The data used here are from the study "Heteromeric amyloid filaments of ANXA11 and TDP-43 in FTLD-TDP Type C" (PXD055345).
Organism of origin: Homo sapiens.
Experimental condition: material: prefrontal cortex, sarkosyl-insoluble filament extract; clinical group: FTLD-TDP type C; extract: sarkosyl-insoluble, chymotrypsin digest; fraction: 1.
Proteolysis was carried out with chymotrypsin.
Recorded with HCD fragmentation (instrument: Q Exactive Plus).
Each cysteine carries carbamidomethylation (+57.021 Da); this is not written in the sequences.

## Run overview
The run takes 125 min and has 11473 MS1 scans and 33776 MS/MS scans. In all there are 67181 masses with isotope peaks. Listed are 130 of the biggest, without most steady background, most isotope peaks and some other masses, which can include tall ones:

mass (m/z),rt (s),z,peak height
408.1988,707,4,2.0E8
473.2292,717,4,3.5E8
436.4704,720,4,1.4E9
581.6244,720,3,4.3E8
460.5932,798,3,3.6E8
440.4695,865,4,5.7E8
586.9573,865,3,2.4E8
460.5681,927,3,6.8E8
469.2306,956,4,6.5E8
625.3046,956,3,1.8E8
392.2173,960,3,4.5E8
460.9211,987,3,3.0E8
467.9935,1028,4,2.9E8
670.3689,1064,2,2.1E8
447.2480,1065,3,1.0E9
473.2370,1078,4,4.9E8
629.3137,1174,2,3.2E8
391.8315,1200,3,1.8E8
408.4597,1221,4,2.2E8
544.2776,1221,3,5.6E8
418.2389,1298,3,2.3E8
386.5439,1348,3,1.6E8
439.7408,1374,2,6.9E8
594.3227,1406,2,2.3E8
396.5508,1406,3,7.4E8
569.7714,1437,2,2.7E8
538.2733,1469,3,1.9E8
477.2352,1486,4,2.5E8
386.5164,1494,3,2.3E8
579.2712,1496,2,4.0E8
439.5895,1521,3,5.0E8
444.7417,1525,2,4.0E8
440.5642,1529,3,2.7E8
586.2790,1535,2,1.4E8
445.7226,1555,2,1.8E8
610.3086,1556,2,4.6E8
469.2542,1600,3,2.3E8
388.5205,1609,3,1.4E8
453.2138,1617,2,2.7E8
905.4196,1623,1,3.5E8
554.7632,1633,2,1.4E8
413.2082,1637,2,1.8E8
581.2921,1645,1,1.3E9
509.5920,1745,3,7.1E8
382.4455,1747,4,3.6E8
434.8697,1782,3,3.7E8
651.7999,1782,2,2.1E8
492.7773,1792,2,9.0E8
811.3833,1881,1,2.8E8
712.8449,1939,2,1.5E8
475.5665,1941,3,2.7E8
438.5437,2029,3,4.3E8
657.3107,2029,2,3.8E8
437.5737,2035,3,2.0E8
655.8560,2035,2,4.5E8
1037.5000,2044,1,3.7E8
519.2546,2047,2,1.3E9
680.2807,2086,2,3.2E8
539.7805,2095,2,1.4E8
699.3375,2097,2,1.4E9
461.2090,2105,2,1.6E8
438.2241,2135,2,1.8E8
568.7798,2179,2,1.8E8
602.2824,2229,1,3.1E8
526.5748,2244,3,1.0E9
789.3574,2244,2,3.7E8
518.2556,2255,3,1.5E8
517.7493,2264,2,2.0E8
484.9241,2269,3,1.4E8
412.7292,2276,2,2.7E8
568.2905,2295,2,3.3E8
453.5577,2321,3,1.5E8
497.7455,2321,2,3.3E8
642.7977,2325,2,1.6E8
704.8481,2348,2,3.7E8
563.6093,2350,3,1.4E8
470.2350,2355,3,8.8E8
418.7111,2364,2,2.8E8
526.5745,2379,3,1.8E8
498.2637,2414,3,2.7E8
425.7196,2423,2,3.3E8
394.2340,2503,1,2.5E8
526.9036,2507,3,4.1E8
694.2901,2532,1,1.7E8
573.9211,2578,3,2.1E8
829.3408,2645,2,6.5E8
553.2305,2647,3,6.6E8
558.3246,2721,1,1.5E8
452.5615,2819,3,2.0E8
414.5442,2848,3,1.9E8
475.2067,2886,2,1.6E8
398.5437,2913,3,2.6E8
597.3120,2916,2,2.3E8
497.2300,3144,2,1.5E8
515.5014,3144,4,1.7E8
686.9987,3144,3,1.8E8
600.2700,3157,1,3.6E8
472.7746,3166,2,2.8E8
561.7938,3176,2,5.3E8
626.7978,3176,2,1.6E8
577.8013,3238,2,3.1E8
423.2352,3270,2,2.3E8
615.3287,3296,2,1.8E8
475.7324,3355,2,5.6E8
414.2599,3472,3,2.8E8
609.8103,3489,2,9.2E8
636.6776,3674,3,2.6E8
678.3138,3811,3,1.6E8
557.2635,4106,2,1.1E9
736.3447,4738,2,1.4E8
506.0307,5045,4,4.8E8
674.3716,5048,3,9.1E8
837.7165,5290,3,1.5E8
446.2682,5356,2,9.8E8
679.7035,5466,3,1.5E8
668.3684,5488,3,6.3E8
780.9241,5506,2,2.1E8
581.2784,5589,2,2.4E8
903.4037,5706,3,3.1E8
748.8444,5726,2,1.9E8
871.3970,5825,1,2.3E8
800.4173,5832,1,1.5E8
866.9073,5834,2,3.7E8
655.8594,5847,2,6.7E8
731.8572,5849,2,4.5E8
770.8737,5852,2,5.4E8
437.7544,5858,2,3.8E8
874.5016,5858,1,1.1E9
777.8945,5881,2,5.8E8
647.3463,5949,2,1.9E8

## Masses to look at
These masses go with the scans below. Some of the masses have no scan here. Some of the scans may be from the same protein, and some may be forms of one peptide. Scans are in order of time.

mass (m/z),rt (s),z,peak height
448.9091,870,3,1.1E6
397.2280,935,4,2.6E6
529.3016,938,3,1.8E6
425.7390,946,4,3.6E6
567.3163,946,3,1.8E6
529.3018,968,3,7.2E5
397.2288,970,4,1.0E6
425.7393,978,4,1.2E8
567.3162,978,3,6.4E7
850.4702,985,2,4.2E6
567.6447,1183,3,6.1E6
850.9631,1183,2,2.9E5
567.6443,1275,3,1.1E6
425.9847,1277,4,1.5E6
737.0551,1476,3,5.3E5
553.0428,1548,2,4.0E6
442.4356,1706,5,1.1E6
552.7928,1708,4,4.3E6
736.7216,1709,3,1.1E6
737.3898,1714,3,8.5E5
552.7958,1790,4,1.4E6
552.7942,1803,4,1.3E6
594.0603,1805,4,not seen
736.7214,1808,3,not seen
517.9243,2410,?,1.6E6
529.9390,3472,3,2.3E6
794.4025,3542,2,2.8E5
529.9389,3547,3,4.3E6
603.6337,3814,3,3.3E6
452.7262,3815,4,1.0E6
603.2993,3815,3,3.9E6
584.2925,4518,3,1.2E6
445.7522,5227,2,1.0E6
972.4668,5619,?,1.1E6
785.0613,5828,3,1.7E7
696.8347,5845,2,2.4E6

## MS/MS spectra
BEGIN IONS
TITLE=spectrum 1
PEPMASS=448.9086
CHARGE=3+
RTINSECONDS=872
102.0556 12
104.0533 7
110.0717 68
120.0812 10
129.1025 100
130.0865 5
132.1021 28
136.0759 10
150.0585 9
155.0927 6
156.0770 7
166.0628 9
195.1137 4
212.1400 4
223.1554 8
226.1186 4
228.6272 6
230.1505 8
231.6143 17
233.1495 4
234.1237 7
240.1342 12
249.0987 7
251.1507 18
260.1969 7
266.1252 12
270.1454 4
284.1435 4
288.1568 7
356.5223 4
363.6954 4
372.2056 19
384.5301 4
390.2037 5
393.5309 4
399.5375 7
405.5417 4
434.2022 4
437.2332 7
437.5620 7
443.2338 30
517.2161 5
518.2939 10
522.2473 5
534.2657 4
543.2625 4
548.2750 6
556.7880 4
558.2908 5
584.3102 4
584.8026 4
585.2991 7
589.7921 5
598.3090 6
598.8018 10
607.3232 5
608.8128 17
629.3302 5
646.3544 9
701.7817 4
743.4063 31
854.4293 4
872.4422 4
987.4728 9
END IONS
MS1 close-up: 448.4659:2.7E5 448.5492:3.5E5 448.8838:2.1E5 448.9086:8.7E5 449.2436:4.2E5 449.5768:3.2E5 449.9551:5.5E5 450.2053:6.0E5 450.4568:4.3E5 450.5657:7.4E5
Hits:
1. KTKDEPQRETL (99%)
Source protein: CD9 antigen (CD9, P21926)
Peak annotations:
y1 132.10
y2 233.15
y4 518.29
y5 646.35
y6 743.41
y6^2+ 372.21
y7 872.44
y8 987.47
y9^2+ 558.29
y10^2+ 608.81
b2 230.15
b9^2+ 556.79
y5-17 629.33
y6-17^2+ 363.70
y7-18 854.43
b2-18 212.14
b4-17^2+ 228.63
b5-18 584.31
b9-17^2+ 548.28
b10-18^2+ 598.31
b10-17^2+ 598.80
parent-17^3+ 443.23
imm. E 102.06

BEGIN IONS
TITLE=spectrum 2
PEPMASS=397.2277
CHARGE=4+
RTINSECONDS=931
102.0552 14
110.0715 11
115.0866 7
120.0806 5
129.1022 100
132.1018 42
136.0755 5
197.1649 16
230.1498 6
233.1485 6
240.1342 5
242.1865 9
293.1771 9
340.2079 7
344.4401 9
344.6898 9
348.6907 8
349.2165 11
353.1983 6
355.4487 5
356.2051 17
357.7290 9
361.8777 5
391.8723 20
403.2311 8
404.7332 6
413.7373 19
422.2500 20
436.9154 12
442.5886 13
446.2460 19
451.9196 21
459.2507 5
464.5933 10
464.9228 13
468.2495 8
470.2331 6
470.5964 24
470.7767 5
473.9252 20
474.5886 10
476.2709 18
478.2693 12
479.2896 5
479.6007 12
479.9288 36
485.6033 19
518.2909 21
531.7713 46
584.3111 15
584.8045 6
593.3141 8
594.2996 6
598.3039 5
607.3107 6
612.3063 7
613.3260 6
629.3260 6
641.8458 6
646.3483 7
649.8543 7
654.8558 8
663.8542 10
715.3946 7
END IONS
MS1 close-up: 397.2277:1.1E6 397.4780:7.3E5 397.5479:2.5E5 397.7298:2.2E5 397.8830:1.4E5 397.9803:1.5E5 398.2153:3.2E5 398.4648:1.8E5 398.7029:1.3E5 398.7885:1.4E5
Compared with scan 1, the neutral mass is about 241.18 Da heavier. The peaks in common include that scan's y1, y2, y4 and y5.
Hits:
1. KLKTKDEPQRETL (99%)
Source protein: CD9 antigen (CD9, P21926)
Peak annotations:
y1 132.10
y2 233.15
y4 518.29
y5 646.35
b2 242.19
b6^2+ 357.73
b7^2+ 422.25
b8^2+ 470.78
b11^3+ 451.92
b12^3+ 485.60
y5-17 629.33
y11-18^2+ 663.85
b6-17^2+ 349.22
b7-17^2+ 413.74
internal PQRET 612.31
imm. E 102.06

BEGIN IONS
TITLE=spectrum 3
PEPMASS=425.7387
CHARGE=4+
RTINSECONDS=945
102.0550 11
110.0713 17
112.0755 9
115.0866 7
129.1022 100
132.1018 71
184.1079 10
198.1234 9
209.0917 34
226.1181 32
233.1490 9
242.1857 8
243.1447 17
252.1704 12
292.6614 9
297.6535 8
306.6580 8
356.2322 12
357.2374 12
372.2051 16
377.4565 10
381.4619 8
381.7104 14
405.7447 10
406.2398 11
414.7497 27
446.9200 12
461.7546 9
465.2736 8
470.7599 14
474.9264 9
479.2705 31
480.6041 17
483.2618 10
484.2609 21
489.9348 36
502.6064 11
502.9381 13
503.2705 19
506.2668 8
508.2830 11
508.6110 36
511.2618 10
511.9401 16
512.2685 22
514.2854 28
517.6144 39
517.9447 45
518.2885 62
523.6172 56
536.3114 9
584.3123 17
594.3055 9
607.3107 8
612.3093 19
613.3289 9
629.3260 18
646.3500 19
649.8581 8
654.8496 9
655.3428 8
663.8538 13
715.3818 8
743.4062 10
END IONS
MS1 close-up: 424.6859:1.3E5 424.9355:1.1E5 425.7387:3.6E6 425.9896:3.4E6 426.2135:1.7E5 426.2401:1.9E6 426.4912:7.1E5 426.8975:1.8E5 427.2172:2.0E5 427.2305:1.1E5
Against scan 2, the neutral mass is about 114.04 Da heavier. Shared peaks include that scan's y1, y2, y4 and y5. Shifted by that mass, divided by the ion's charge: scan 2's b2 to 356.23 (b3 here), b6^2+ to 414.75 (b7^2+ here), b7^2+ to 479.27 (b8^2+ here), b11^3+ to 489.93 (b12^3+ here), b12^3+ to 523.62 (b13^3+ here).
Hits:
1. NKLKTKDEPQRETL (98%)
Source protein: CD9 antigen (CD9, P21926)
Peak annotations:
y1 132.10
y2 233.15
y4 518.29
y5 646.35
y6 743.41
y6^2+ 372.21
b2 243.14
b3 356.23
b6^2+ 357.24
b7^2+ 414.75
b8^2+ 479.27
b11^3+ 446.92
b12^3+ 489.93
b13^3+ 523.62
y5-17 629.33
y11-18^2+ 663.85
b2-17 226.12
b7-18^2+ 405.74
b7-17^2+ 406.24
b8-17^2+ 470.76
internal KL 242.19
internal EPQR 511.26
internal PQRET 612.31
imm. E 102.06

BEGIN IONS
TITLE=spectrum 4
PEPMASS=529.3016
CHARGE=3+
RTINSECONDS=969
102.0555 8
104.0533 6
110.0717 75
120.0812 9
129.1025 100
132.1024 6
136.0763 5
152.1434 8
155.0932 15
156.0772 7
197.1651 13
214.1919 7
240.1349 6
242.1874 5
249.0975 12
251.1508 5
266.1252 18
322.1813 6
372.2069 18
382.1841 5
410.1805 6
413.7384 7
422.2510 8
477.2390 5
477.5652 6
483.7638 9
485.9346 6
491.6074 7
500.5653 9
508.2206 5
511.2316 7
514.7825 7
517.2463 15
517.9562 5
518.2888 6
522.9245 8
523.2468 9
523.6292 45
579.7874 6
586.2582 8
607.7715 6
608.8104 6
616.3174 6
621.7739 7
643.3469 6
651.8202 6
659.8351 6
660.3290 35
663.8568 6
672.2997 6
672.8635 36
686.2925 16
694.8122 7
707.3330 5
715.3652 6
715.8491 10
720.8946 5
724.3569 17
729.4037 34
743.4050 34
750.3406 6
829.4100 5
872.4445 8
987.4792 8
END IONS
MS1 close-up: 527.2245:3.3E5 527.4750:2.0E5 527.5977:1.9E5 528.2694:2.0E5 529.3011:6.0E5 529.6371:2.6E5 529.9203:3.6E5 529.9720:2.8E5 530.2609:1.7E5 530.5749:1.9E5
Same neutral mass as scan 2, at another charge. Recurring here: scan 2's b2, b7^2+, y1 and y4.
Hits:
1. KLKTKDEPQRETL (99%)
Source protein: CD9 antigen (CD9, P21926)
Peak annotations:
y1 132.10
y4 518.29
y6 743.41
y6^2+ 372.21
y7 872.44
y8 987.48
y10^2+ 608.81
y11^2+ 672.86
y12^2+ 729.40
b2 242.19
b7^2+ 422.25
y11-18^2+ 663.86
y12-17^2+ 720.89
b7-17^2+ 413.74
a2 214.19
parent-17^3+ 523.63
imm. E 102.06

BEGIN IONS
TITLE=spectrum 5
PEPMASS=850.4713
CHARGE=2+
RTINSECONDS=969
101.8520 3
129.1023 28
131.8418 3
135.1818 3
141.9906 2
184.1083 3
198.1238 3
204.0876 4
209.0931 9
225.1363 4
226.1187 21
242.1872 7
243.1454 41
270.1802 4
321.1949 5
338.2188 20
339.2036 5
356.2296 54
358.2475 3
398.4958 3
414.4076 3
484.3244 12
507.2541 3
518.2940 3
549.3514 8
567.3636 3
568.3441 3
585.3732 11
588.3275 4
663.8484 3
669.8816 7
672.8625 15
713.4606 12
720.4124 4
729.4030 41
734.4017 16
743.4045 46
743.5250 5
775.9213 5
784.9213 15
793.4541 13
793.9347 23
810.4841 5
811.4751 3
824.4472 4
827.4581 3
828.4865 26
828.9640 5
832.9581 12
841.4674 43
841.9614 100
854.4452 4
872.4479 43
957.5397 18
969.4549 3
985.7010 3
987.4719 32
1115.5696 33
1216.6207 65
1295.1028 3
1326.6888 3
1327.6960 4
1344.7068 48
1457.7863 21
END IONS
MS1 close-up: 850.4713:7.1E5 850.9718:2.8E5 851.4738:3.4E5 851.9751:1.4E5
Same neutral mass as scan 3, at another charge and at about the same time. The peaks in common include scan 3's b2, b3, y4 and y6.
Hits:
1. NKLKTKDEPQRETL (99%)
Source protein: CD9 antigen (CD9, P21926)
Peak annotations:
y4 518.29
y6 743.40
y7 872.45
y8 987.47
y9 1115.57
y10 1216.62
y11 1344.71
y11^2+ 672.86
y12 1457.79
y12^2+ 729.40
y13^2+ 793.45
b2 243.15
b3 356.23
b4 484.32
b5 585.37
b6 713.46
b7 828.49
b8 957.54
b11^2+ 669.88
b12^2+ 734.40
b13^2+ 784.92
y7-18 854.45
y8-18 969.45
y11-18 1326.69
y11-17 1327.70
y11-18^2+ 663.85
b2-18 225.14
b2-17 226.12
b3-18 338.22
b3-17 339.20
b5-18 567.36
b5-17 568.34
b7-18 810.48
b7-17 811.48
b13-18^2+ 775.92
parent-18^2+ 841.47
parent-17^2+ 841.96
internal KL 242.19
internal KTK 358.25

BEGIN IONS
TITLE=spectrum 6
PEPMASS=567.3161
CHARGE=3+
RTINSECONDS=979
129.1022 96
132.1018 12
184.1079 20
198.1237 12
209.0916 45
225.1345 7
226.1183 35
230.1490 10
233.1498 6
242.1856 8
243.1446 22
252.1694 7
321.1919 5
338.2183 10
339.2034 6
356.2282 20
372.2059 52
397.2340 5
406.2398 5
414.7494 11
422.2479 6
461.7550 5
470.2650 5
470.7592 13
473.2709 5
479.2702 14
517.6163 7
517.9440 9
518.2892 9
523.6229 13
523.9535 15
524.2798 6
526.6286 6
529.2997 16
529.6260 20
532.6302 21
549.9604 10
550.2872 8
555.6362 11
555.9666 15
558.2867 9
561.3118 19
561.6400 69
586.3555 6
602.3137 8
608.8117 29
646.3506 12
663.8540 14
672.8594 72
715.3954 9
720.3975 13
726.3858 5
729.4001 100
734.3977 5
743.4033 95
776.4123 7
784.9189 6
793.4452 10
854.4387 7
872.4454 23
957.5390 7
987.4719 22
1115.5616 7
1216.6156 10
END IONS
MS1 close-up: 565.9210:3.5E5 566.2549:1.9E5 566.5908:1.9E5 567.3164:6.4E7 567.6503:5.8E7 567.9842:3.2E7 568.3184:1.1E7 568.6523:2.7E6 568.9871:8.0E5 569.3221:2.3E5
The same neutral mass as scan 3, in a different charge state. The peaks in common include that scan's b7^2+, b8^2+, y1, y2, y4, y5, y6 and y6^2+.
Hits:
1. NKLKTKDEPQRETL (99%)
Source protein: CD9 antigen (CD9, P21926)
Peak annotations:
y1 132.10
y2 233.15
y4 518.29
y5 646.35
y6 743.40
y6^2+ 372.21
y7 872.45
y8 987.47
y9 1115.56
y9^2+ 558.29
y10 1216.62
y10^2+ 608.81
y11^2+ 672.86
y12^2+ 729.40
y13^2+ 793.45
y13^3+ 529.30
b2 243.14
b3 356.23
b7^2+ 414.75
b8 957.54
b8^2+ 479.27
b12^2+ 734.40
b13^2+ 784.92
y7-18 854.44
y11-18^2+ 663.85
y12-18^2+ 720.40
b2-18 225.13
b2-17 226.12
b3-18 338.22
b3-17 339.20
b7-17^2+ 406.24
b8-18^2+ 470.27
b8-17^2+ 470.76
b13-17^2+ 776.41
parent-18^3+ 561.31
parent-17^3+ 561.64
internal KT 230.15
internal KL 242.19
internal KTKD 473.27

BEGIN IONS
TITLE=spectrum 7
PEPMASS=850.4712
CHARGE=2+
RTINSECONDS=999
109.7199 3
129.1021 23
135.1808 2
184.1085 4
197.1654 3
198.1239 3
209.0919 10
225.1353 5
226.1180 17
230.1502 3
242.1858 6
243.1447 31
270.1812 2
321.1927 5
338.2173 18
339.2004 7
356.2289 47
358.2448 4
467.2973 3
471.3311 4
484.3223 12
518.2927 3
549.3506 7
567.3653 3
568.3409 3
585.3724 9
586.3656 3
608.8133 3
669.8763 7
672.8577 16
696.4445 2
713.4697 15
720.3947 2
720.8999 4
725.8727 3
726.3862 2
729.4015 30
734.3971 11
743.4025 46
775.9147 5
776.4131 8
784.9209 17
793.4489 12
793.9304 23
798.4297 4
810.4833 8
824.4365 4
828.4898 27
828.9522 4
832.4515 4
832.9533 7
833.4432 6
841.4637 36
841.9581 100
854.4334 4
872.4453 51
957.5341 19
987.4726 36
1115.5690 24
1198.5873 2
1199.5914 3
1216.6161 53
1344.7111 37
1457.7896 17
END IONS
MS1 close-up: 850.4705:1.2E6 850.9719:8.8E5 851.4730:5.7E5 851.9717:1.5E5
The same precursor as scan 5. The peaks in common include scan 5's y8, y9, y10, y11, y11^2+, y12, y12^2+ and y13^2+.
Hits:
1. NKLKTKDEPQRETL (99%)
Source protein: CD9 antigen (CD9, P21926)
Peak annotations:
y4 518.29
y6 743.40
y7 872.45
y8 987.47
y9 1115.57
y10 1216.62
y10^2+ 608.81
y11 1344.71
y11^2+ 672.86
y12 1457.79
y12^2+ 729.40
y13^2+ 793.45
b2 243.14
b3 356.23
b4 484.32
b5 585.37
b6 713.47
b7 828.49
b8 957.53
b11^2+ 669.88
b12^2+ 734.40
b13^2+ 784.92
y7-18 854.43
y10-17 1199.59
y12-18^2+ 720.39
b2-18 225.14
b2-17 226.12
b3-18 338.22
b3-17 339.20
b4-17 467.30
b5-18 567.37
b5-17 568.34
b6-17 696.44
b7-18 810.48
b13-18^2+ 775.91
b13-17^2+ 776.41
parent-18^2+ 841.46
parent-17^2+ 841.96
internal KT 230.15
internal KL 242.19
internal KTK 358.24
internal KLKT 471.33
y12-18^2+ isotope 720.90

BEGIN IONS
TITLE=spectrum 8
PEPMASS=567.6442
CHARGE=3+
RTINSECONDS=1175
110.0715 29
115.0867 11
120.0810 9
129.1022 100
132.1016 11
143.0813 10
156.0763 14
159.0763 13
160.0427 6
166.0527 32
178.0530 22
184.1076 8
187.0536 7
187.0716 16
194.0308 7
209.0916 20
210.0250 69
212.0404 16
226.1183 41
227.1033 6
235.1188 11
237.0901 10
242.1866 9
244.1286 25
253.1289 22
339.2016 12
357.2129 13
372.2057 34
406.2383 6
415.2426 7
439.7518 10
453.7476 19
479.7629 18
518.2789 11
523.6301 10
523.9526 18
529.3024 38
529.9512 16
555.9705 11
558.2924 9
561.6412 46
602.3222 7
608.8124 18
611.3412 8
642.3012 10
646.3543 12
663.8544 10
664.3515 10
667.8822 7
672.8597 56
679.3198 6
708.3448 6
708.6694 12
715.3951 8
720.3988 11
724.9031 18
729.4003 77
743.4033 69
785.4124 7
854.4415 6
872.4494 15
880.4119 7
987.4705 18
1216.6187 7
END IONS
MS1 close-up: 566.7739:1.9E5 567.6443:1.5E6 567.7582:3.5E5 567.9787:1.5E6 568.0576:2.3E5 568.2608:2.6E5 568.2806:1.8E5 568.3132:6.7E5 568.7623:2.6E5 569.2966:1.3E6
Against scan 5, this peptide measures about 0.98 Da heavier. Shared peaks include that scan's y6, y7, y8, y10, y11^2+ and y12^2+. Shifted by that mass, divided by the ion's charge: that scan's b2 to 244.13, b3 to 357.21, b13^2+ to 785.41.
Hits:
1. N(+0.98)KLKTKDEPQRETL (99%)
Source protein: CD9 antigen (CD9, P21926)
Peak annotations:
y1 132.10
y5 646.35
y6 743.40
y6^2+ 372.21
y7 872.45
y8 987.47
y9^2+ 558.29
y10 1216.62
y10^2+ 608.81
y11^2+ 672.86
y12^2+ 729.40
y13^3+ 529.30
b2 244.13
b3 357.21
b7^2+ 415.24
b8^2+ 479.76
b13^2+ 785.41
y7-18 854.44
y11-18^2+ 663.85
y11-17^2+ 664.35
y12-18^2+ 720.40
b2-18 226.12
b2-17 227.10
b3-18 339.20
b7-18^2+ 406.24
parent-18^3+ 561.64
internal KL 242.19

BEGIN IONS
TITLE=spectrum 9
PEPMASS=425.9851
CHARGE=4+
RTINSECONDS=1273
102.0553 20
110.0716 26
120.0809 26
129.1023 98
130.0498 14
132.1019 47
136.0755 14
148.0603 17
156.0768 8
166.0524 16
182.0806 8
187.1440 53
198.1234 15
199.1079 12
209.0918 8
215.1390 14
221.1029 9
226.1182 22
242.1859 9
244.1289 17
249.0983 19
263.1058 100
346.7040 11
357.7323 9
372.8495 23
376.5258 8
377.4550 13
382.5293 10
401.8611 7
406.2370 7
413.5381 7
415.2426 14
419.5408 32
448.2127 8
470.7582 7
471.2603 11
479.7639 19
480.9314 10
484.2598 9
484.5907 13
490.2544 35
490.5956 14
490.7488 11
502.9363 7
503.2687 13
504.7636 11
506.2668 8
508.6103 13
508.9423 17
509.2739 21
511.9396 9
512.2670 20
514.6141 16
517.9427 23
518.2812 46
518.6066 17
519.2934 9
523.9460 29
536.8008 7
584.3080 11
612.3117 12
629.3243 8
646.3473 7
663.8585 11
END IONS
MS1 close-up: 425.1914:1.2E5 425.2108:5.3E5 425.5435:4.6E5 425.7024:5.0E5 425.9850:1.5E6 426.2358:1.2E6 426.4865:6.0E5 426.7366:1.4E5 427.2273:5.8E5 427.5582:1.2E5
The same neutral mass as scan 8, in a different charge state, but 2 min later. Shared peaks include that scan's b2, b7^2+, b8^2+, y1 and y5.
Hits:
1. N(+0.98)KLKTKDEPQRETL (95%)
Source protein: CD9 antigen (CD9, P21926)
Peak annotations:
y1 132.10
y5 646.35
b2 244.13
b6^2+ 357.73
b7^2+ 415.24
b8^2+ 479.76
b13^3+ 523.95
y2-18 215.14
y5-17 629.32
y11-18^2+ 663.86
b2-18 226.12
b7-18^2+ 406.24
b8-18^2+ 470.76
internal PQRET 612.31
imm. E 102.06

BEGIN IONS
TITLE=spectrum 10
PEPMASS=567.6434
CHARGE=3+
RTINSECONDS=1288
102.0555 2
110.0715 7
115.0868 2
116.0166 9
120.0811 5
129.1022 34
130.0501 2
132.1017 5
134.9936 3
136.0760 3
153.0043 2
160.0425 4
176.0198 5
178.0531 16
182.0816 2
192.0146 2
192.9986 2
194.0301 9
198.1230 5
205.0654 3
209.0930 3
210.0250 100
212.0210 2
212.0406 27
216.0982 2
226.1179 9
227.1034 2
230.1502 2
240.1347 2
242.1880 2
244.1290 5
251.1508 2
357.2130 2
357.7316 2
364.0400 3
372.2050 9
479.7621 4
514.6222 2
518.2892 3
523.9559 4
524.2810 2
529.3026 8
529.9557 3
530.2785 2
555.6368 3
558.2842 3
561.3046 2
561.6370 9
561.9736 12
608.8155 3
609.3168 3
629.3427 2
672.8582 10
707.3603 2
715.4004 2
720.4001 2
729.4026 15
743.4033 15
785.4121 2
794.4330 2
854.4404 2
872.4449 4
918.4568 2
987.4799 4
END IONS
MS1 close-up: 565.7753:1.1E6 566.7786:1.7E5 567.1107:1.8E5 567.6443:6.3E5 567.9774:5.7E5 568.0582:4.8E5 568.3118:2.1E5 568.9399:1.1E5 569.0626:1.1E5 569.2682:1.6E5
Same precursor as scan 8, but 2 min later. Recurring here: scan 8's y6^2+, y7, y8, y9^2+, y10^2+, y11^2+, y12^2+ and y13^3+.
Hits:
1. N(+0.98)KLKTKDEPQRETL (95%)
Source protein: CD9 antigen (CD9, P21926)
Peak annotations:
y1 132.10
y4 518.29
y6 743.40
y6^2+ 372.21
y7 872.44
y8 987.48
y9^2+ 558.28
y10^2+ 608.82
y11^2+ 672.86
y12^2+ 729.40
y13^3+ 529.30
b2 244.13
b3 357.21
b6^2+ 357.73
b8^2+ 479.76
b13^2+ 785.41
y7-18 854.44
y12-18^2+ 720.40
b2-18 226.12
b2-17 227.10
parent-18^3+ 561.64
parent-17^3+ 561.97
imm. E 102.06
y10^2+ isotope 609.32

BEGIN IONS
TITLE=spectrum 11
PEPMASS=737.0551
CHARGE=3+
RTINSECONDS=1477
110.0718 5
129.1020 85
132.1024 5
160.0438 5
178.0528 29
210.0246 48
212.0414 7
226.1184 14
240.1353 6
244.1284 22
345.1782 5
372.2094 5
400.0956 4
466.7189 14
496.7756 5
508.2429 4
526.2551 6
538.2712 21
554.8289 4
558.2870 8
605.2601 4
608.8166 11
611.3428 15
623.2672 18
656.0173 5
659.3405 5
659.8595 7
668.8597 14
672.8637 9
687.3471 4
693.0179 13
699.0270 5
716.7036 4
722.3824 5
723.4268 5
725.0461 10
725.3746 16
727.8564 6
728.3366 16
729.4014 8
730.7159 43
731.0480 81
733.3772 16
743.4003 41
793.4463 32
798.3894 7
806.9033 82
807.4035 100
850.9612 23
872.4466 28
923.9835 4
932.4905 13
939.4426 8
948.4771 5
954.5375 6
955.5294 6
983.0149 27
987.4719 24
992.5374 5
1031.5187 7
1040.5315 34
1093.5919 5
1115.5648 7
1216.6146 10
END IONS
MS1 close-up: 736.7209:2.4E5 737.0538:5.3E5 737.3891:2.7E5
Hits:
1. KDTYN(+0.98)KLKTKDEPQRETL selected as M+1 (90%)
Source protein: CD9 antigen (CD9, P21926)
Peak annotations:
y1 132.10
y6 743.40
y6^2+ 372.21
y7 872.45
y8 987.47
y9 1115.56
y9^2+ 558.29
y10 1216.61
y10^2+ 608.82
y11^2+ 672.86
y12^2+ 729.40
y13^2+ 793.45
y14^2+ 850.96
y15^2+ 932.49
y16^2+ 983.01
y17^2+ 1040.53
b2 244.13
b3 345.18
b4 508.24
b5 623.27
b8 992.54
b8^2+ 496.78
b9 1093.59
b10^2+ 611.34
b11^2+ 668.86
b12^2+ 733.38
b15^2+ 923.98
y17-18^2+ 1031.52
b2-18 226.12
b5-18 605.26
b11-18^2+ 659.86
parent-18^3+ 730.72
parent-17^3+ 731.05

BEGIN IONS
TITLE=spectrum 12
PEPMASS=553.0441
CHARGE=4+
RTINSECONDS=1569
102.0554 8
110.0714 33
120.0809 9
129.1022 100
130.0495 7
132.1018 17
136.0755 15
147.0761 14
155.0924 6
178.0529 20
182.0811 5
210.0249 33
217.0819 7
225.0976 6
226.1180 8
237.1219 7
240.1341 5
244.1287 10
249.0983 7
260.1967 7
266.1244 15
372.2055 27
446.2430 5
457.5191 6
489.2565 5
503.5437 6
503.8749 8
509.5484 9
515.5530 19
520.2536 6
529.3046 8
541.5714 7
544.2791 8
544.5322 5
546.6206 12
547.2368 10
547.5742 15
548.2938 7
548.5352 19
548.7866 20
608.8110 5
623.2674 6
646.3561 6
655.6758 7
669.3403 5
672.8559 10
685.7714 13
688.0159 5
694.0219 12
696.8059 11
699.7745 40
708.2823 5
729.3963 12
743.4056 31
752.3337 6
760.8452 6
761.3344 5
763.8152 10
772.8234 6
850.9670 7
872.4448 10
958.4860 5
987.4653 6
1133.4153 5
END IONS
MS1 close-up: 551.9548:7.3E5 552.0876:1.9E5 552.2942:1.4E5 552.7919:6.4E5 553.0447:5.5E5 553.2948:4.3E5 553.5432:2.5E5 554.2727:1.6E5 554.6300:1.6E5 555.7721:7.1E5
Hits:
1. KDTYN(+0.98)KLKTKDEPQRETL selected as M+1 (90%)
Source protein: CD9 antigen (CD9, P21926)
Peak annotations:
y1 132.10
y5 646.36
y6 743.41
y6^2+ 372.21
y7 872.44
y8 987.47
y10^2+ 608.81
y11^2+ 672.86
y12^2+ 729.40
y13^3+ 529.30
y14^2+ 850.97
y16^3+ 655.68
y17^3+ 694.02
b2 244.13
b5 623.27
b11^3+ 446.24
b12^3+ 489.26
b2-18 226.12
parent-18^4+ 548.29
parent-17^4+ 548.54
imm. E 102.06
imm. Y 136.08
parent-17^4+ isotope 548.79

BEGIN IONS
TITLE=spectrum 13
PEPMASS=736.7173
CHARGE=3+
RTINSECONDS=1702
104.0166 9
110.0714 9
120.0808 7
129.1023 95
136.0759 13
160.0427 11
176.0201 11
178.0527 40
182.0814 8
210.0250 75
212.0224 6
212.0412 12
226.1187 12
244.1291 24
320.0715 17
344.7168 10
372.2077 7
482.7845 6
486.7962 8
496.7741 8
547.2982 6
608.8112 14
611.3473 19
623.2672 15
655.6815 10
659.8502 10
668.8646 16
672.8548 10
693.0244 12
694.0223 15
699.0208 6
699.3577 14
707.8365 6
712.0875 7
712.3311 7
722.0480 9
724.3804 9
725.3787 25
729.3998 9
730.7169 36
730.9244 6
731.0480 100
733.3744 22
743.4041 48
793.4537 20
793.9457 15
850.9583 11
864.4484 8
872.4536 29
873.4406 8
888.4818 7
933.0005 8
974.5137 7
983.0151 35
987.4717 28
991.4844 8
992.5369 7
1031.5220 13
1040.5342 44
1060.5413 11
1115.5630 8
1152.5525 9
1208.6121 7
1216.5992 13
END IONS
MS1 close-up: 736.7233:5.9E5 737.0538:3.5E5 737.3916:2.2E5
Compared with scan 9, this peptide measures about 507.22 Da heavier. Shifted by that mass, divided by the ion's charge: that scan's b6^2+ to 611.35 (b10^2+ here), b7^2+ to 668.86 (b11^2+ here), b8^2+ to 733.37 (b12^2+ here).
Hits:
1. KDTYN(+0.98)KLKTKDEPQRETL (90%)
Source protein: CD9 antigen (CD9, P21926)
Peak annotations:
y6 743.40
y6^2+ 372.21
y7 872.45
y8 987.47
y9 1115.56
y10 1216.60
y10^2+ 608.81
y11^2+ 672.85
y12^2+ 729.40
y13^2+ 793.45
y14^2+ 850.96
y16^2+ 983.02
y16^3+ 655.68
y17^2+ 1040.53
y17^3+ 694.02
b2 244.13
b5 623.27
b7 864.45
b8 992.54
b8^2+ 496.77
b9^2+ 547.30
b10^2+ 611.35
b11^2+ 668.86
b12^2+ 733.37
y17-18^2+ 1031.52
b2-18 226.12
b8-18 974.51
b11-18^2+ 659.85
b12-18^2+ 724.38
parent-18^3+ 730.72
parent-17^3+ 731.05
imm. Y 136.08

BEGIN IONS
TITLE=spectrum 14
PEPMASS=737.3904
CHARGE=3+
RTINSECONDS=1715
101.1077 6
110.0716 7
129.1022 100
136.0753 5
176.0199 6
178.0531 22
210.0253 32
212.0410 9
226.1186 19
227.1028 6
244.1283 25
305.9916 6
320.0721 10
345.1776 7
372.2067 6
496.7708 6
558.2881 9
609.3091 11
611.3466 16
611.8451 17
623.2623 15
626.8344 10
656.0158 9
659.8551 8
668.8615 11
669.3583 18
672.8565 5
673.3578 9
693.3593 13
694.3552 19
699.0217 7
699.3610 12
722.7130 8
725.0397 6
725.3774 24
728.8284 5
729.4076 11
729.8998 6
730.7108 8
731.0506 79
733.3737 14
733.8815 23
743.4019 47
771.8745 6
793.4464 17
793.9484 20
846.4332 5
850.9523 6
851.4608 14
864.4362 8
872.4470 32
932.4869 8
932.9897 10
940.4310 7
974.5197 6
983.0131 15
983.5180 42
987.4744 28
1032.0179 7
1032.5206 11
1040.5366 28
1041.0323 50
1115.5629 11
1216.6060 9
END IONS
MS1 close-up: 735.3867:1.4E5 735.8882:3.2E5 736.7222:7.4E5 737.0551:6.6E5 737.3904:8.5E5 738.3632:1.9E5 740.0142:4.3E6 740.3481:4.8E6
Hits:
1. KDTYN(+0.98)KLKTKDEPQRETL selected as M+2 (90%)
Source protein: CD9 antigen (CD9, P21926)
Peak annotations:
y6 743.40
y6^2+ 372.21
y7 872.45
y8 987.47
y9 1115.56
y9^2+ 558.29
y10 1216.61
y11^2+ 672.86
y12^2+ 729.41
y13^2+ 793.45
y14^2+ 850.95
y15^2+ 932.49
y16^2+ 983.01
y17^2+ 1040.54
b2 244.13
b3 345.18
b5 623.26
b7 864.44
b8^2+ 496.77
b10^2+ 611.35
b11^2+ 668.86
b12^2+ 733.37
y17-17^2+ 1032.02
b2-18 226.12
b2-17 227.10
b7-18 846.43
b8-18 974.52
b11-18^2+ 659.86
a1 101.11
parent-18^3+ 730.71
parent-17^3+ 731.05
imm. Y 136.08
b10^2+ isotope 611.85
b11^2+ isotope 669.36
y11^2+ isotope 673.36
b12^2+ isotope 733.88
y13^2+ isotope 793.95
y14^2+ isotope 851.46
y15^2+ isotope 932.99
y16^2+ isotope 983.52
y17-17^2+ isotope 1032.52
y17^2+ isotope 1041.03

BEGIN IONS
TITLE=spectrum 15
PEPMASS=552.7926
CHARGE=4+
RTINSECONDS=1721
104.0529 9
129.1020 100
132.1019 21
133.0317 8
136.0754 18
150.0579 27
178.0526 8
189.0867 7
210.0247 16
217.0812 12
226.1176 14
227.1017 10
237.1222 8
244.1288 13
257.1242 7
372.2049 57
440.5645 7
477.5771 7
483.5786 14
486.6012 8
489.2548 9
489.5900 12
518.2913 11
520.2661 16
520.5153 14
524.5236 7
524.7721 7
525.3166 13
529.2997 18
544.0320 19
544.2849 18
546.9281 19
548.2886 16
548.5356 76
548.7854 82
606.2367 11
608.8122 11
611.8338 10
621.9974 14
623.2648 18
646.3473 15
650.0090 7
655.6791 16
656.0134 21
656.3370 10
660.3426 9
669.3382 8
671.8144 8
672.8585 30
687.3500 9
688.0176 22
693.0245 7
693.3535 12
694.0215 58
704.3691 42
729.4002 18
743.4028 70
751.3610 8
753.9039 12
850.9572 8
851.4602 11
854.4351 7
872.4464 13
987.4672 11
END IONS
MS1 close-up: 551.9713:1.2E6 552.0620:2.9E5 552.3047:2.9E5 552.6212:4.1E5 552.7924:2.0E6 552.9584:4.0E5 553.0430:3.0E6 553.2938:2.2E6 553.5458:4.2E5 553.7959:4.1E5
The same neutral mass as scan 13, at another charge and at about the same time. Shared peaks include scan 13's y7, y8, y10^2+, y11^2+, y12^2+, y14^2+, y16^3+ and y17^3+.
Hits:
1. KDTYN(+0.98)KLKTKDEPQRETL (98%)
Source protein: CD9 antigen (CD9, P21926)
Peak annotations:
y1 132.10
y4 518.29
y5 646.35
y6 743.40
y6^2+ 372.20
y7 872.45
y8 987.47
y10^2+ 608.81
y11^2+ 672.86
y12^2+ 729.40
y12^3+ 486.60
y13^3+ 529.30
y14^2+ 850.96
y15^3+ 622.00
y16^3+ 655.68
y17^3+ 694.02
b2 244.13
b5 623.26
b6 751.36
b12^3+ 489.25
b17^3+ 693.02
y7-18 854.44
b2-18 226.12
b2-17 227.10
b5-17 606.24
b11-17^2+ 660.34
parent-18^4+ 548.29
parent-17^4+ 548.54
internal DT-28 189.09
internal DT 217.08
imm. Y 136.08
b12^3+ isotope 489.59
parent-17^4+ isotope 548.79
y16^3+ isotope 656.01
b17^3+ isotope 693.35
y14^2+ isotope 851.46

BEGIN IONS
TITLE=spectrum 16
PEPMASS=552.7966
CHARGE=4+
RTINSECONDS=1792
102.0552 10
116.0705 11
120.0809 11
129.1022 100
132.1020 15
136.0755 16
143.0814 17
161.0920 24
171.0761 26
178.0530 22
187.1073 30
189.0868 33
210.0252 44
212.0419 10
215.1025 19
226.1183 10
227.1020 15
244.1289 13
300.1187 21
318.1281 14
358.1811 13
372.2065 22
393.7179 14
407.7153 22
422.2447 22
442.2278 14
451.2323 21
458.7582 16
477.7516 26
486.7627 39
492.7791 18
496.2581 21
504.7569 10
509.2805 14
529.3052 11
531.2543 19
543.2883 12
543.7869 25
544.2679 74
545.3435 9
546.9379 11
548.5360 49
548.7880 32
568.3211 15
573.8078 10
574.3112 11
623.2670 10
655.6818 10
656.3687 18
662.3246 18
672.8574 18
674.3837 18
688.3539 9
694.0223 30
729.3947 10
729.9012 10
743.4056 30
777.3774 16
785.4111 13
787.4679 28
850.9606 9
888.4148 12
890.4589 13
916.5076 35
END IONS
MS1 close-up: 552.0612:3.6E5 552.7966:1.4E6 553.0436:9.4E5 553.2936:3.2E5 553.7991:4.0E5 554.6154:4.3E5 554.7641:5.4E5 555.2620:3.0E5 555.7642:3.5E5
Same precursor as scan 15. Recurring here: scan 15's y6, y6^2+, y11^2+, y12^2+, y13^3+, y14^2+, y16^3+ and y17^3+.
Hits:
1. KDTYN(+0.98)KLKTKDEPQRETL (65%)
2. KDTYNKLKTKDEPQRETL selected as M+1 (20%)
Source protein: CD9 antigen (CD9, P21926)
Peak annotations, assuming the first:
y1 132.10
y6 743.41
y6^2+ 372.21
y11^2+ 672.86
y12^2+ 729.39
y13^3+ 529.31
y14^2+ 850.96
y16^3+ 655.68
y17^3+ 694.02
b2 244.13
b5 623.27
b2-18 226.12
b2-17 227.10
parent-17^4+ 548.54
imm. E 102.06
imm. Y 136.08
parent-17^4+ isotope 548.79
y12^2+ isotope 729.90

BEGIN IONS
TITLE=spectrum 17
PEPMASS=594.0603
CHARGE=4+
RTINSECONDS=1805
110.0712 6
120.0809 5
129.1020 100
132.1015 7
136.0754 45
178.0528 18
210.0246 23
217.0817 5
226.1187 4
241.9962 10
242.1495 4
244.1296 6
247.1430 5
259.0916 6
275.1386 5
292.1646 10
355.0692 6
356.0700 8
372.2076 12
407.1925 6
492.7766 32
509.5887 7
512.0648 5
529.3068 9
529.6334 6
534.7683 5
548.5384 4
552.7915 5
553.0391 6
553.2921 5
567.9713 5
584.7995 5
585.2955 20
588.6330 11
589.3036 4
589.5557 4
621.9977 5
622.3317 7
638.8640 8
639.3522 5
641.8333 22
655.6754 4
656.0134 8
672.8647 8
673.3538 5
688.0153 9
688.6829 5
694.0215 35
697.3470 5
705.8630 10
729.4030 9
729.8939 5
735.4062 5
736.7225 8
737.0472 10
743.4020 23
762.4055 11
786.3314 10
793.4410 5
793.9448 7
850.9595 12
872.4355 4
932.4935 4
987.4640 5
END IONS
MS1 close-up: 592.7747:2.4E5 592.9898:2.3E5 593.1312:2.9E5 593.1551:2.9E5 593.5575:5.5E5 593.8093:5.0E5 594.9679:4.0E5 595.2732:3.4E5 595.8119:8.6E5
Hits:
1. YKDTYN(+0.98)KLKTKDEPQRETL selected as M+2 (90%)
Source protein: CD9 antigen (CD9, P21926)
Peak annotations:
y1 132.10
y6 743.40
y6^2+ 372.21
y7 872.44
y8 987.46
y11^2+ 672.86
y12^2+ 729.40
y13^2+ 793.44
y13^3+ 529.31
y14^2+ 850.96
y15^2+ 932.49
y15^3+ 622.00
y16^3+ 655.68
y17^3+ 694.02
y18^3+ 736.72
y18^4+ 552.79
b2 292.16
b3 407.19
b6 786.33
b2-17 275.14
parent-17^4+ 589.30
imm. Y 136.08
y18^4+ isotope 553.04
y18^4+ 2nd isotope 553.29
parent-17^4+ isotope 589.56
y15^3+ isotope 622.33
y16^3+ isotope 656.01
y13^2+ isotope 793.94

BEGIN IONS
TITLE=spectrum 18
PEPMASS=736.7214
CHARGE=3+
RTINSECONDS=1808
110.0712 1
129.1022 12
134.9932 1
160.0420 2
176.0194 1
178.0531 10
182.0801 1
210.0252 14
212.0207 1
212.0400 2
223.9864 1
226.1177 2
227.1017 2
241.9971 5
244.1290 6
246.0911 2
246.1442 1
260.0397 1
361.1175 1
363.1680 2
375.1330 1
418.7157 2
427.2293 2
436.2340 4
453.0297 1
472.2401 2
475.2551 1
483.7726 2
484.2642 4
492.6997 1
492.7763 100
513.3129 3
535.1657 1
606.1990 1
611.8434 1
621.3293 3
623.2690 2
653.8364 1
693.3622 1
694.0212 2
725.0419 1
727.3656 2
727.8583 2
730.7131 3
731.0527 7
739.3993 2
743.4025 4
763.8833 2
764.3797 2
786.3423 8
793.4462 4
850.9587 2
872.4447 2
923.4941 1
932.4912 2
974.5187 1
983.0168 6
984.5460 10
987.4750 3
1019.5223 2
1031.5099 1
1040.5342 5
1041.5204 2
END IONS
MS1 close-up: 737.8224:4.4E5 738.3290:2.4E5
The same neutral mass as scan 15, in a different charge state. The peaks in common include that scan's b2, b5, y6, y7, y8, y14^2+ and y17^3+.
Hits:
1. KDTYN(+0.98)KLKTKDEPQRETL (90%)
Source protein: CD9 antigen (CD9, P21926)
Peak annotations:
y6 743.40
y7 872.44
y8 987.48
y13^2+ 793.45
y14^2+ 850.96
y15^2+ 932.49
y16^2+ 983.02
y17^2+ 1040.53
y17^3+ 694.02
b2 244.13
b5 623.27
y15-18^2+ 923.49
b2-18 226.12
b2-17 227.10
parent-18^3+ 730.71
parent-18^3+ isotope 731.05

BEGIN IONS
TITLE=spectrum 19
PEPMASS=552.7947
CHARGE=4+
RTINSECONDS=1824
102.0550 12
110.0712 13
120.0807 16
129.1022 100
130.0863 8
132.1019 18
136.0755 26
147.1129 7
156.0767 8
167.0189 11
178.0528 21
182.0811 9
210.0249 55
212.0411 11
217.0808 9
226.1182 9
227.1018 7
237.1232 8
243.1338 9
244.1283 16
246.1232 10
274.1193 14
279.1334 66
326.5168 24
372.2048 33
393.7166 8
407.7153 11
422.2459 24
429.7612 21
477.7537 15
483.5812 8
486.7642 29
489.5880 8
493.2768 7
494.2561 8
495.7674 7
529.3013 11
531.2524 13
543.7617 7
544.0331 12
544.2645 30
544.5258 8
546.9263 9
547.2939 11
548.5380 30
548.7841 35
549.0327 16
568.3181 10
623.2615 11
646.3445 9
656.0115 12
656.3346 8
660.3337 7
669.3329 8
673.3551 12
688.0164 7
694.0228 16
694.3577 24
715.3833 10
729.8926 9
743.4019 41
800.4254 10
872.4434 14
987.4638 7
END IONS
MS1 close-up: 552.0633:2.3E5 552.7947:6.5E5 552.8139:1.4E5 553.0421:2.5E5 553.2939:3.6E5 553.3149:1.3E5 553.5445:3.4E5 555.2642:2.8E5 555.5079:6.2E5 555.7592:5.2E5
The same neutral mass as scan 18, at another charge and at about the same time. The peaks in common include scan 18's b2, b5, y6, y7, y8 and y17^3+.
Hits:
1. KDTYN(+0.98)KLKTKDEPQRETL (80%)
Source protein: CD9 antigen (CD9, P21926), if the peptide is right
Peak annotations:
y1 132.10
y5 646.34
y6 743.40
y6^2+ 372.20
y7 872.44
y8 987.46
y13^3+ 529.30
y17^3+ 694.02
b2 244.13
b5 623.26
b9^2+ 547.29
b2-18 226.12
b2-17 227.10
b11-17^2+ 660.33
parent-17^4+ 548.54
imm. E 102.06
imm. Y 136.08
parent-17^4+ isotope 548.78
parent-17^4+ 2nd isotope 549.03
y17^3+ isotope 694.36

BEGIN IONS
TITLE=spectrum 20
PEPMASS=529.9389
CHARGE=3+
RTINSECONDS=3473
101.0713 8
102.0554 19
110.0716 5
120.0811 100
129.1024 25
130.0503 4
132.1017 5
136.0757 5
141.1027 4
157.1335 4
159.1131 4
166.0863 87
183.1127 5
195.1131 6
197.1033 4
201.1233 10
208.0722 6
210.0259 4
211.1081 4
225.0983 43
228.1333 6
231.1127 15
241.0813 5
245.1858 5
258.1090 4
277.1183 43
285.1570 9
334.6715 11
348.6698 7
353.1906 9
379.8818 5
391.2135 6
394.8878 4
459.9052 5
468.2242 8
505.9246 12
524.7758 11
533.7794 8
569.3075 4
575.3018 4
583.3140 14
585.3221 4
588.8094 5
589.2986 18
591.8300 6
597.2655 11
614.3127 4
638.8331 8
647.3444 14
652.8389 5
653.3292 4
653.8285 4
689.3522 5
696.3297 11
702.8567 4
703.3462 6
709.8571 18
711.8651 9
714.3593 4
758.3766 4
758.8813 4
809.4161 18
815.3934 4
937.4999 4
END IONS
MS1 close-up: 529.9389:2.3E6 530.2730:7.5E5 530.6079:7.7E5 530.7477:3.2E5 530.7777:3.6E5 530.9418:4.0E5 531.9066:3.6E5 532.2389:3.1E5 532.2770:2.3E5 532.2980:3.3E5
Hits:
1. SHKDEVIKEVQEF (99%)
Source protein: CD9 antigen (CD9, P21926)
Peak annotations:
y1 166.09
b2 225.10
b3 353.19
b4 468.22
b5 597.27
b6 696.33
b6^2+ 348.67
b7 809.42
b9^2+ 533.78
b10^2+ 583.31
b11^2+ 647.34
b12^2+ 711.87
y2-18 277.12
b9-18^2+ 524.78
b11-17^2+ 638.83
b12-18^2+ 702.86
b12-17^2+ 703.35
a2 197.10
internal VQ 228.13
internal QE 258.11
imm. Q 101.07
imm. E 102.06
imm. H 110.07
imm. F 120.08

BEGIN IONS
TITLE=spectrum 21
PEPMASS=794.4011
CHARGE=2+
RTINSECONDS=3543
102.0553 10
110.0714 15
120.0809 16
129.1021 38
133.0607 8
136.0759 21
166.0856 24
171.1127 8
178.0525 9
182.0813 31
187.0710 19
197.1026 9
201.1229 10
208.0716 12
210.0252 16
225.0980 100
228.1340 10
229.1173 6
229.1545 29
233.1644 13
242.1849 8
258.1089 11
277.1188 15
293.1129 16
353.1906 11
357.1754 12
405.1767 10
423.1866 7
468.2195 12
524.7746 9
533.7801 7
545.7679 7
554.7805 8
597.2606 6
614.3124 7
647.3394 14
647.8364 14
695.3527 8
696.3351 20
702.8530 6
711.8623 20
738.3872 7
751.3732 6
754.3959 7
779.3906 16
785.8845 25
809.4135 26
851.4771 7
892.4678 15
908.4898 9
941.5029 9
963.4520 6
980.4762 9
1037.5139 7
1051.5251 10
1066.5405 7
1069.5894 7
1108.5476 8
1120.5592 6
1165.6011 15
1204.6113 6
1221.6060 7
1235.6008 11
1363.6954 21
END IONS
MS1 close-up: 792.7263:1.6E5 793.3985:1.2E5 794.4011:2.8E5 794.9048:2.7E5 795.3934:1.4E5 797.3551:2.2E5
Same neutral mass as scan 20, at another charge. Shared peaks include scan 20's b4, b5, b6, b7, b9^2+, b11^2+, b12^2+ and y1.
Hits:
1. SHKDEVIKEVQEF (99%)
Source protein: CD9 antigen (CD9, P21926)
Peak annotations:
y1 166.09
y3 423.19
y6 779.39
y7 892.47
y10 1235.60
y11 1363.70
b2 225.10
b3 353.19
b4 468.22
b5 597.26
b6 696.34
b7 809.41
b9 1066.54
b9^2+ 533.78
b10 1165.60
b11^2+ 647.34
b12^2+ 711.86
y2-18 277.12
y3-18 405.18
b9-18^2+ 524.77
b12-18^2+ 702.85
a2 197.10
parent-17^2+ 785.88
internal EV-28 201.12
internal VQ 228.13
internal EV 229.12
internal IK 242.18
internal QE 258.11
internal EVQ 357.18
imm. E 102.06
imm. H 110.07
imm. F 120.08
b11^2+ isotope 647.84

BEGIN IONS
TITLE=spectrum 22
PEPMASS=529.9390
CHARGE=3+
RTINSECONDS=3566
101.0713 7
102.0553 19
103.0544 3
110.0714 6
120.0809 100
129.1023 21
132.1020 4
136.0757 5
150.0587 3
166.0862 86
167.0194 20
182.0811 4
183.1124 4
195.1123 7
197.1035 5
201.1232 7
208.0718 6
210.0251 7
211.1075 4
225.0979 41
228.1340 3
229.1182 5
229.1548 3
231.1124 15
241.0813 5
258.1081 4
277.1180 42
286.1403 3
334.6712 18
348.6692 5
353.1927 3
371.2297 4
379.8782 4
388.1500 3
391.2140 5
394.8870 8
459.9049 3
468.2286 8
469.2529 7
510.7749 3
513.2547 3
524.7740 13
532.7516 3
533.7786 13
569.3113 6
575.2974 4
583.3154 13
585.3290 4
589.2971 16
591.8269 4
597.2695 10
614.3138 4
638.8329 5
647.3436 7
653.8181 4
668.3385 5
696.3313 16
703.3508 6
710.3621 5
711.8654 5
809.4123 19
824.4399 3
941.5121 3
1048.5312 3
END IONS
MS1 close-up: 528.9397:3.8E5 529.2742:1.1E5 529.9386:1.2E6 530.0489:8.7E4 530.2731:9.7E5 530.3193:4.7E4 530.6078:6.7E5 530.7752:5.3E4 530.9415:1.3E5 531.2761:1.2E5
The same precursor as scan 20, but 2 min later. The peaks in common include that scan's b6, b6^2+, b7, b9^2+, b10^2+, b11^2+, b12^2+ and y1.
Hits:
1. SHKDEVIKEVQEF (99%)
Source protein: CD9 antigen (CD9, P21926)
Peak annotations:
y1 166.09
b2 225.10
b3 353.19
b6 696.33
b6^2+ 348.67
b7 809.41
b9^2+ 533.78
b10^2+ 583.32
b11^2+ 647.34
b12^2+ 711.87
y2-18 277.12
b9-18^2+ 524.77
b11-17^2+ 638.83
b12-17^2+ 703.35
a2 197.10
a6 668.34
internal EV-28 201.12
internal EV-18 211.11
internal VQ 228.13
internal EV 229.12
internal QE 258.11
internal IKE 371.23
imm. Q 101.07
imm. E 102.06
imm. H 110.07
imm. F 120.08

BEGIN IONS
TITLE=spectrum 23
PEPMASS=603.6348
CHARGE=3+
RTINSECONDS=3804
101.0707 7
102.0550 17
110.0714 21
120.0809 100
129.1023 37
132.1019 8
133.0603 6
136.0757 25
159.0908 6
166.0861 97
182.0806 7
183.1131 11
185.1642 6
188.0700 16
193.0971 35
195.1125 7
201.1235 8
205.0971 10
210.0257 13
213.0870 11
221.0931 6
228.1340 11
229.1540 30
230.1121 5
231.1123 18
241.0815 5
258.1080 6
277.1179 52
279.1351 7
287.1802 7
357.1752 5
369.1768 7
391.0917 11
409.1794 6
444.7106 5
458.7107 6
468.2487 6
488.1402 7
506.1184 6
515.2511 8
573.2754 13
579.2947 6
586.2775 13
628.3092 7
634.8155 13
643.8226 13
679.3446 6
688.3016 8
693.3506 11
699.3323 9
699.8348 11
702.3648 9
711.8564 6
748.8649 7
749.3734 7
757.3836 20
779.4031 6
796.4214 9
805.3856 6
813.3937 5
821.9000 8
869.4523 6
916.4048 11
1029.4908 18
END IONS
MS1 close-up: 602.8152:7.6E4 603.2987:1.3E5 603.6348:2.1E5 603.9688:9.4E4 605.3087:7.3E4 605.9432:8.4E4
Hits:
1. GYSHKDEVIKEVQEF selected as M+1 (99%)
Source protein: CD9 antigen (CD9, P21926)
Peak annotations:
y1 166.09
y6 779.40
b2 221.09
b5 573.28
b6 688.30
b7^2+ 409.18
b8 916.40
b8^2+ 458.71
b9 1029.49
b9^2+ 515.25
b10^2+ 579.29
b11^2+ 643.82
b12^2+ 693.35
b13^2+ 757.38
b14^2+ 821.90
y2-18 277.12
b11-18^2+ 634.82
b13-17^2+ 748.86
b14-17^2+ 813.39
a2 193.10
internal VQ 228.13
internal QE-28 230.11
internal QE 258.11
internal EVQ 357.18
imm. Q 101.07
imm. E 102.06
imm. H 110.07
imm. F 120.08
imm. Y 136.08
b13-17^2+ isotope 749.37

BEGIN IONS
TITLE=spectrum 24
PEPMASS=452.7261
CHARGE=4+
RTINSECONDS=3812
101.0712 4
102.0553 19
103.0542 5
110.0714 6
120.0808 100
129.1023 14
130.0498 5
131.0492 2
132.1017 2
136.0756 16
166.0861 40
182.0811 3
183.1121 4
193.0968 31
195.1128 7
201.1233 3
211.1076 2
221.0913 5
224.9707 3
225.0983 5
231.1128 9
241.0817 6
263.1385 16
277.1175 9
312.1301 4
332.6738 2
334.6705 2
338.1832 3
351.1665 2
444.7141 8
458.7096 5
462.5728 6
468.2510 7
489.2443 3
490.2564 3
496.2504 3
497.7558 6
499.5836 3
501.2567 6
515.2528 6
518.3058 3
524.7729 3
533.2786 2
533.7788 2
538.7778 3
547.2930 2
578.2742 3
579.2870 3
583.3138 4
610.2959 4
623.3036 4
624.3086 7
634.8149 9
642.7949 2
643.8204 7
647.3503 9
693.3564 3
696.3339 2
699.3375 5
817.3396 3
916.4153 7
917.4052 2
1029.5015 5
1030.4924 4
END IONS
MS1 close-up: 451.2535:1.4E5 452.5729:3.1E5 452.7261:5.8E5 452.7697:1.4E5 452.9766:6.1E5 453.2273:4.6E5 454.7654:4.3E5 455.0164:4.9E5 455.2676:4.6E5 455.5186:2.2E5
Relative to scan 22, the neutral mass is about 220.08 Da heavier. Shared peaks include scan 22's y1. Shifted by that mass, divided by the ion's charge: that scan's b6 to 916.42 (b8 here), b6^2+ to 458.71 (b8^2+ here), b7 to 1029.50 (b9 here), b9^2+ to 643.82 (b11^2+ here), b10^2+ to 693.36 (b12^2+ here).
Hits:
1. GYSHKDEVIKEVQEF (99%)
Source protein: CD9 antigen (CD9, P21926)
Peak annotations:
y1 166.09
b2 221.09
b7 817.34
b8 916.42
b8^2+ 458.71
b9 1029.50
b9^2+ 515.25
b11^2+ 643.82
b12^2+ 693.36
b12^3+ 462.57
y2-18 277.12
b11-18^2+ 634.81
a2 193.10
internal SH 225.10
imm. Q 101.07
imm. E 102.06
imm. H 110.07
imm. F 120.08
imm. Y 136.08

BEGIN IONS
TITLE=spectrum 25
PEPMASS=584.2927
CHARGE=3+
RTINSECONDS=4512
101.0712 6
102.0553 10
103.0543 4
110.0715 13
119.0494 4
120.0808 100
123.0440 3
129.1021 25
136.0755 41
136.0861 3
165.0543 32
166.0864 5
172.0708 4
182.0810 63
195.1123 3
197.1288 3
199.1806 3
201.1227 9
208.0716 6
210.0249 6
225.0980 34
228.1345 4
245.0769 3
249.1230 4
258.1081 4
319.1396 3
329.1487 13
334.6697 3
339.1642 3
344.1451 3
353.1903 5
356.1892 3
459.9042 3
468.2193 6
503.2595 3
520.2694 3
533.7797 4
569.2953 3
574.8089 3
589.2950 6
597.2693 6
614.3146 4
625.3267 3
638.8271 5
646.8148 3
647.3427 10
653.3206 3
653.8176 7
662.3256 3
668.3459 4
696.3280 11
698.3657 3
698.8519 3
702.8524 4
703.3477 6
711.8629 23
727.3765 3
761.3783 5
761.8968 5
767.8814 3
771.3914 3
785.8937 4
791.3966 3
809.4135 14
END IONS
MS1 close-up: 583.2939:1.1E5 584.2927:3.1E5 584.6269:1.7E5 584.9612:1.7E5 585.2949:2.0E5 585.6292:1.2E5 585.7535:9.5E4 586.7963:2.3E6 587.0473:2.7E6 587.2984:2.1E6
Compared with scan 22, this peptide measures about 163.06 Da heavier. Recurring here: scan 22's b2, b3, b6, b7, b9^2+, b11^2+ and b12^2+. Shifted by that mass: that scan's y1 to 329.15 (y2 here).
Hits:
1. SHKDEVIKEVQEFY (99%)
Source protein: CD9 antigen (CD9, P21926)
Peak annotations:
y1 182.08
y2 329.15
b2 225.10
b3 353.19
b4 468.22
b6 696.33
b7 809.41
b9^2+ 533.78
b11^2+ 647.34
b12^2+ 711.86
y9-17^2+ 569.30
b7-18 791.40
b11-17^2+ 638.83
b12-18^2+ 702.85
b12-17^2+ 703.35
internal VQ 228.13
internal DE 245.08
internal QE 258.11
internal DEV 344.15
imm. Q 101.07
imm. E 102.06
imm. H 110.07
imm. F 120.08
imm. Y 136.08

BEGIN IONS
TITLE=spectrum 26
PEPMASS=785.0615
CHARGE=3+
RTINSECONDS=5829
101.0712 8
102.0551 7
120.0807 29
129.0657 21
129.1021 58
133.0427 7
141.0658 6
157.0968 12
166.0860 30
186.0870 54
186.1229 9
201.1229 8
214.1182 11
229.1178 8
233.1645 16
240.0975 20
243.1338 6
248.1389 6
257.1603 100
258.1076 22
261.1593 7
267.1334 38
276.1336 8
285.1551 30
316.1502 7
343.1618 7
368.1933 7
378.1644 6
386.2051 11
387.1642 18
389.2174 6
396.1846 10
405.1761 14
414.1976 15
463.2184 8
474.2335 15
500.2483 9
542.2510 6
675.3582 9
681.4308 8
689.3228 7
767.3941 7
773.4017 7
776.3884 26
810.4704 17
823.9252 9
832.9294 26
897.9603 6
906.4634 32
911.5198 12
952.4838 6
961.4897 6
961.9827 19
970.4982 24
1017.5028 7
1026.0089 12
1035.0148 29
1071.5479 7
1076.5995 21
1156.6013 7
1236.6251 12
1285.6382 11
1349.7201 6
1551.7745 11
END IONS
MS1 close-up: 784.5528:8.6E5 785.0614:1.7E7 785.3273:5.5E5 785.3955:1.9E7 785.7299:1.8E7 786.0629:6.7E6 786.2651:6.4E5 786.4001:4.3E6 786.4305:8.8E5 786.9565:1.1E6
Hits:
1. AGGVEQFISDICPKKDVLETF (99%)
Source protein: CD9 antigen (CD9, P21926)
Peak annotations:
y1 166.09
y2 267.13
y9 1076.60
y10 1236.63
y11 1349.72
y11^2+ 675.36
y13 1551.77
y13^2+ 776.39
y14^2+ 832.93
y15^2+ 906.46
y16^2+ 970.50
y17^2+ 1035.01
b2 129.07
b3 186.09
b4 285.16
b5 414.20
b6 542.25
b7 689.32
y3-18 378.16
y14-18^2+ 823.93
y16-18^2+ 961.49
y16-17^2+ 961.98
y17-18^2+ 1026.01
b5-18 396.18
a2 101.07
a4 257.16
a5 386.21
internal GV-28 129.10
internal GV 157.10
internal IS 201.12
internal GGV 214.12
internal VE 229.12
internal FI-28 233.16
internal EQ-18 240.10
internal LE 243.13
internal QF-28 248.14
internal EQ 258.11
internal FI 261.16
internal QF 276.13
internal ISD 316.15
internal GGVE 343.16
internal EQF-18 387.16
internal QFI 389.22
internal EQF 405.18
internal FISD 463.22
internal PKKDVL 681.43
imm. E 102.06
imm. F 120.08
imm. C(cam) 133.04

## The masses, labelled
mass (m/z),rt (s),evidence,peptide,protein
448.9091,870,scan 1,KTKDEPQRETL,CD9
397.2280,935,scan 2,KLKTKDEPQRETL,CD9
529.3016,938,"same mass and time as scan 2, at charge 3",KLKTKDEPQRETL,CD9
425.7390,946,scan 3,NKLKTKDEPQRETL,CD9
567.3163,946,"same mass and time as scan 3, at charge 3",NKLKTKDEPQRETL,CD9
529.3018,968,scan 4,KLKTKDEPQRETL,CD9
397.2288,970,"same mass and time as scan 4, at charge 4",KLKTKDEPQRETL,CD9
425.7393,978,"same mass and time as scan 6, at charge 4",NKLKTKDEPQRETL,CD9
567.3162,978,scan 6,NKLKTKDEPQRETL,CD9
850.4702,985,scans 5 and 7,NKLKTKDEPQRETL,CD9
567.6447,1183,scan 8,N(+0.98)KLKTKDEPQRETL,CD9
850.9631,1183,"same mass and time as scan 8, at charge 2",N(+0.98)KLKTKDEPQRETL,CD9
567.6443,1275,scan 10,N(+0.98)KLKTKDEPQRETL,CD9
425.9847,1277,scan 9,N(+0.98)KLKTKDEPQRETL,CD9
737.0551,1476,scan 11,KDTYN(+0.98)KLKTKDEPQRETL selected as M+1,CD9
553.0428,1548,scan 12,KDTYN(+0.98)KLKTKDEPQRETL selected as M+1,CD9
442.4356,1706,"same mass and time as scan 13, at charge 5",KDTYN(+0.98)KLKTKDEPQRETL,CD9
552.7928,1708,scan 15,KDTYN(+0.98)KLKTKDEPQRETL,CD9
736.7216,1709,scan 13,KDTYN(+0.98)KLKTKDEPQRETL,CD9
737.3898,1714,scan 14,KDTYN(+0.98)KLKTKDEPQRETL selected as M+2,CD9
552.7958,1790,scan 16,KDTYN(+0.98)KLKTKDEPQRETL (uncertain),CD9
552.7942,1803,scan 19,KDTYN(+0.98)KLKTKDEPQRETL (uncertain),"CD9, if the peptide is right"
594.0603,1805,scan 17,YKDTYN(+0.98)KLKTKDEPQRETL selected as M+2,CD9
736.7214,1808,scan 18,KDTYN(+0.98)KLKTKDEPQRETL,CD9
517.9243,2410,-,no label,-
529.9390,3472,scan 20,SHKDEVIKEVQEF,CD9
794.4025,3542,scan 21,SHKDEVIKEVQEF,CD9
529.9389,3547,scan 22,SHKDEVIKEVQEF,CD9
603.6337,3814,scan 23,GYSHKDEVIKEVQEF selected as M+1,CD9
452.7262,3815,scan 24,GYSHKDEVIKEVQEF,CD9
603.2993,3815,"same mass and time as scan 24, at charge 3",GYSHKDEVIKEVQEF,CD9
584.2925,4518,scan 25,SHKDEVIKEVQEFY,CD9
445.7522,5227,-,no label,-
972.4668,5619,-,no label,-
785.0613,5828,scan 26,AGGVEQFISDICPKKDVLETF,CD9
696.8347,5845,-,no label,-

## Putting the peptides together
- Scans 1, 2, 3, 4, 5, 6, 7, 8, 9, 10, 11, 12, 13, 14, 15, 16, 17, 18, 20, 21, 22, 23, 24, 25 and 26: 9 peptides of CD9 antigen (CD9, P21926). These scans cover residues 110-143 and 156-176 of its 228 residues. Scan 19 may belong here too.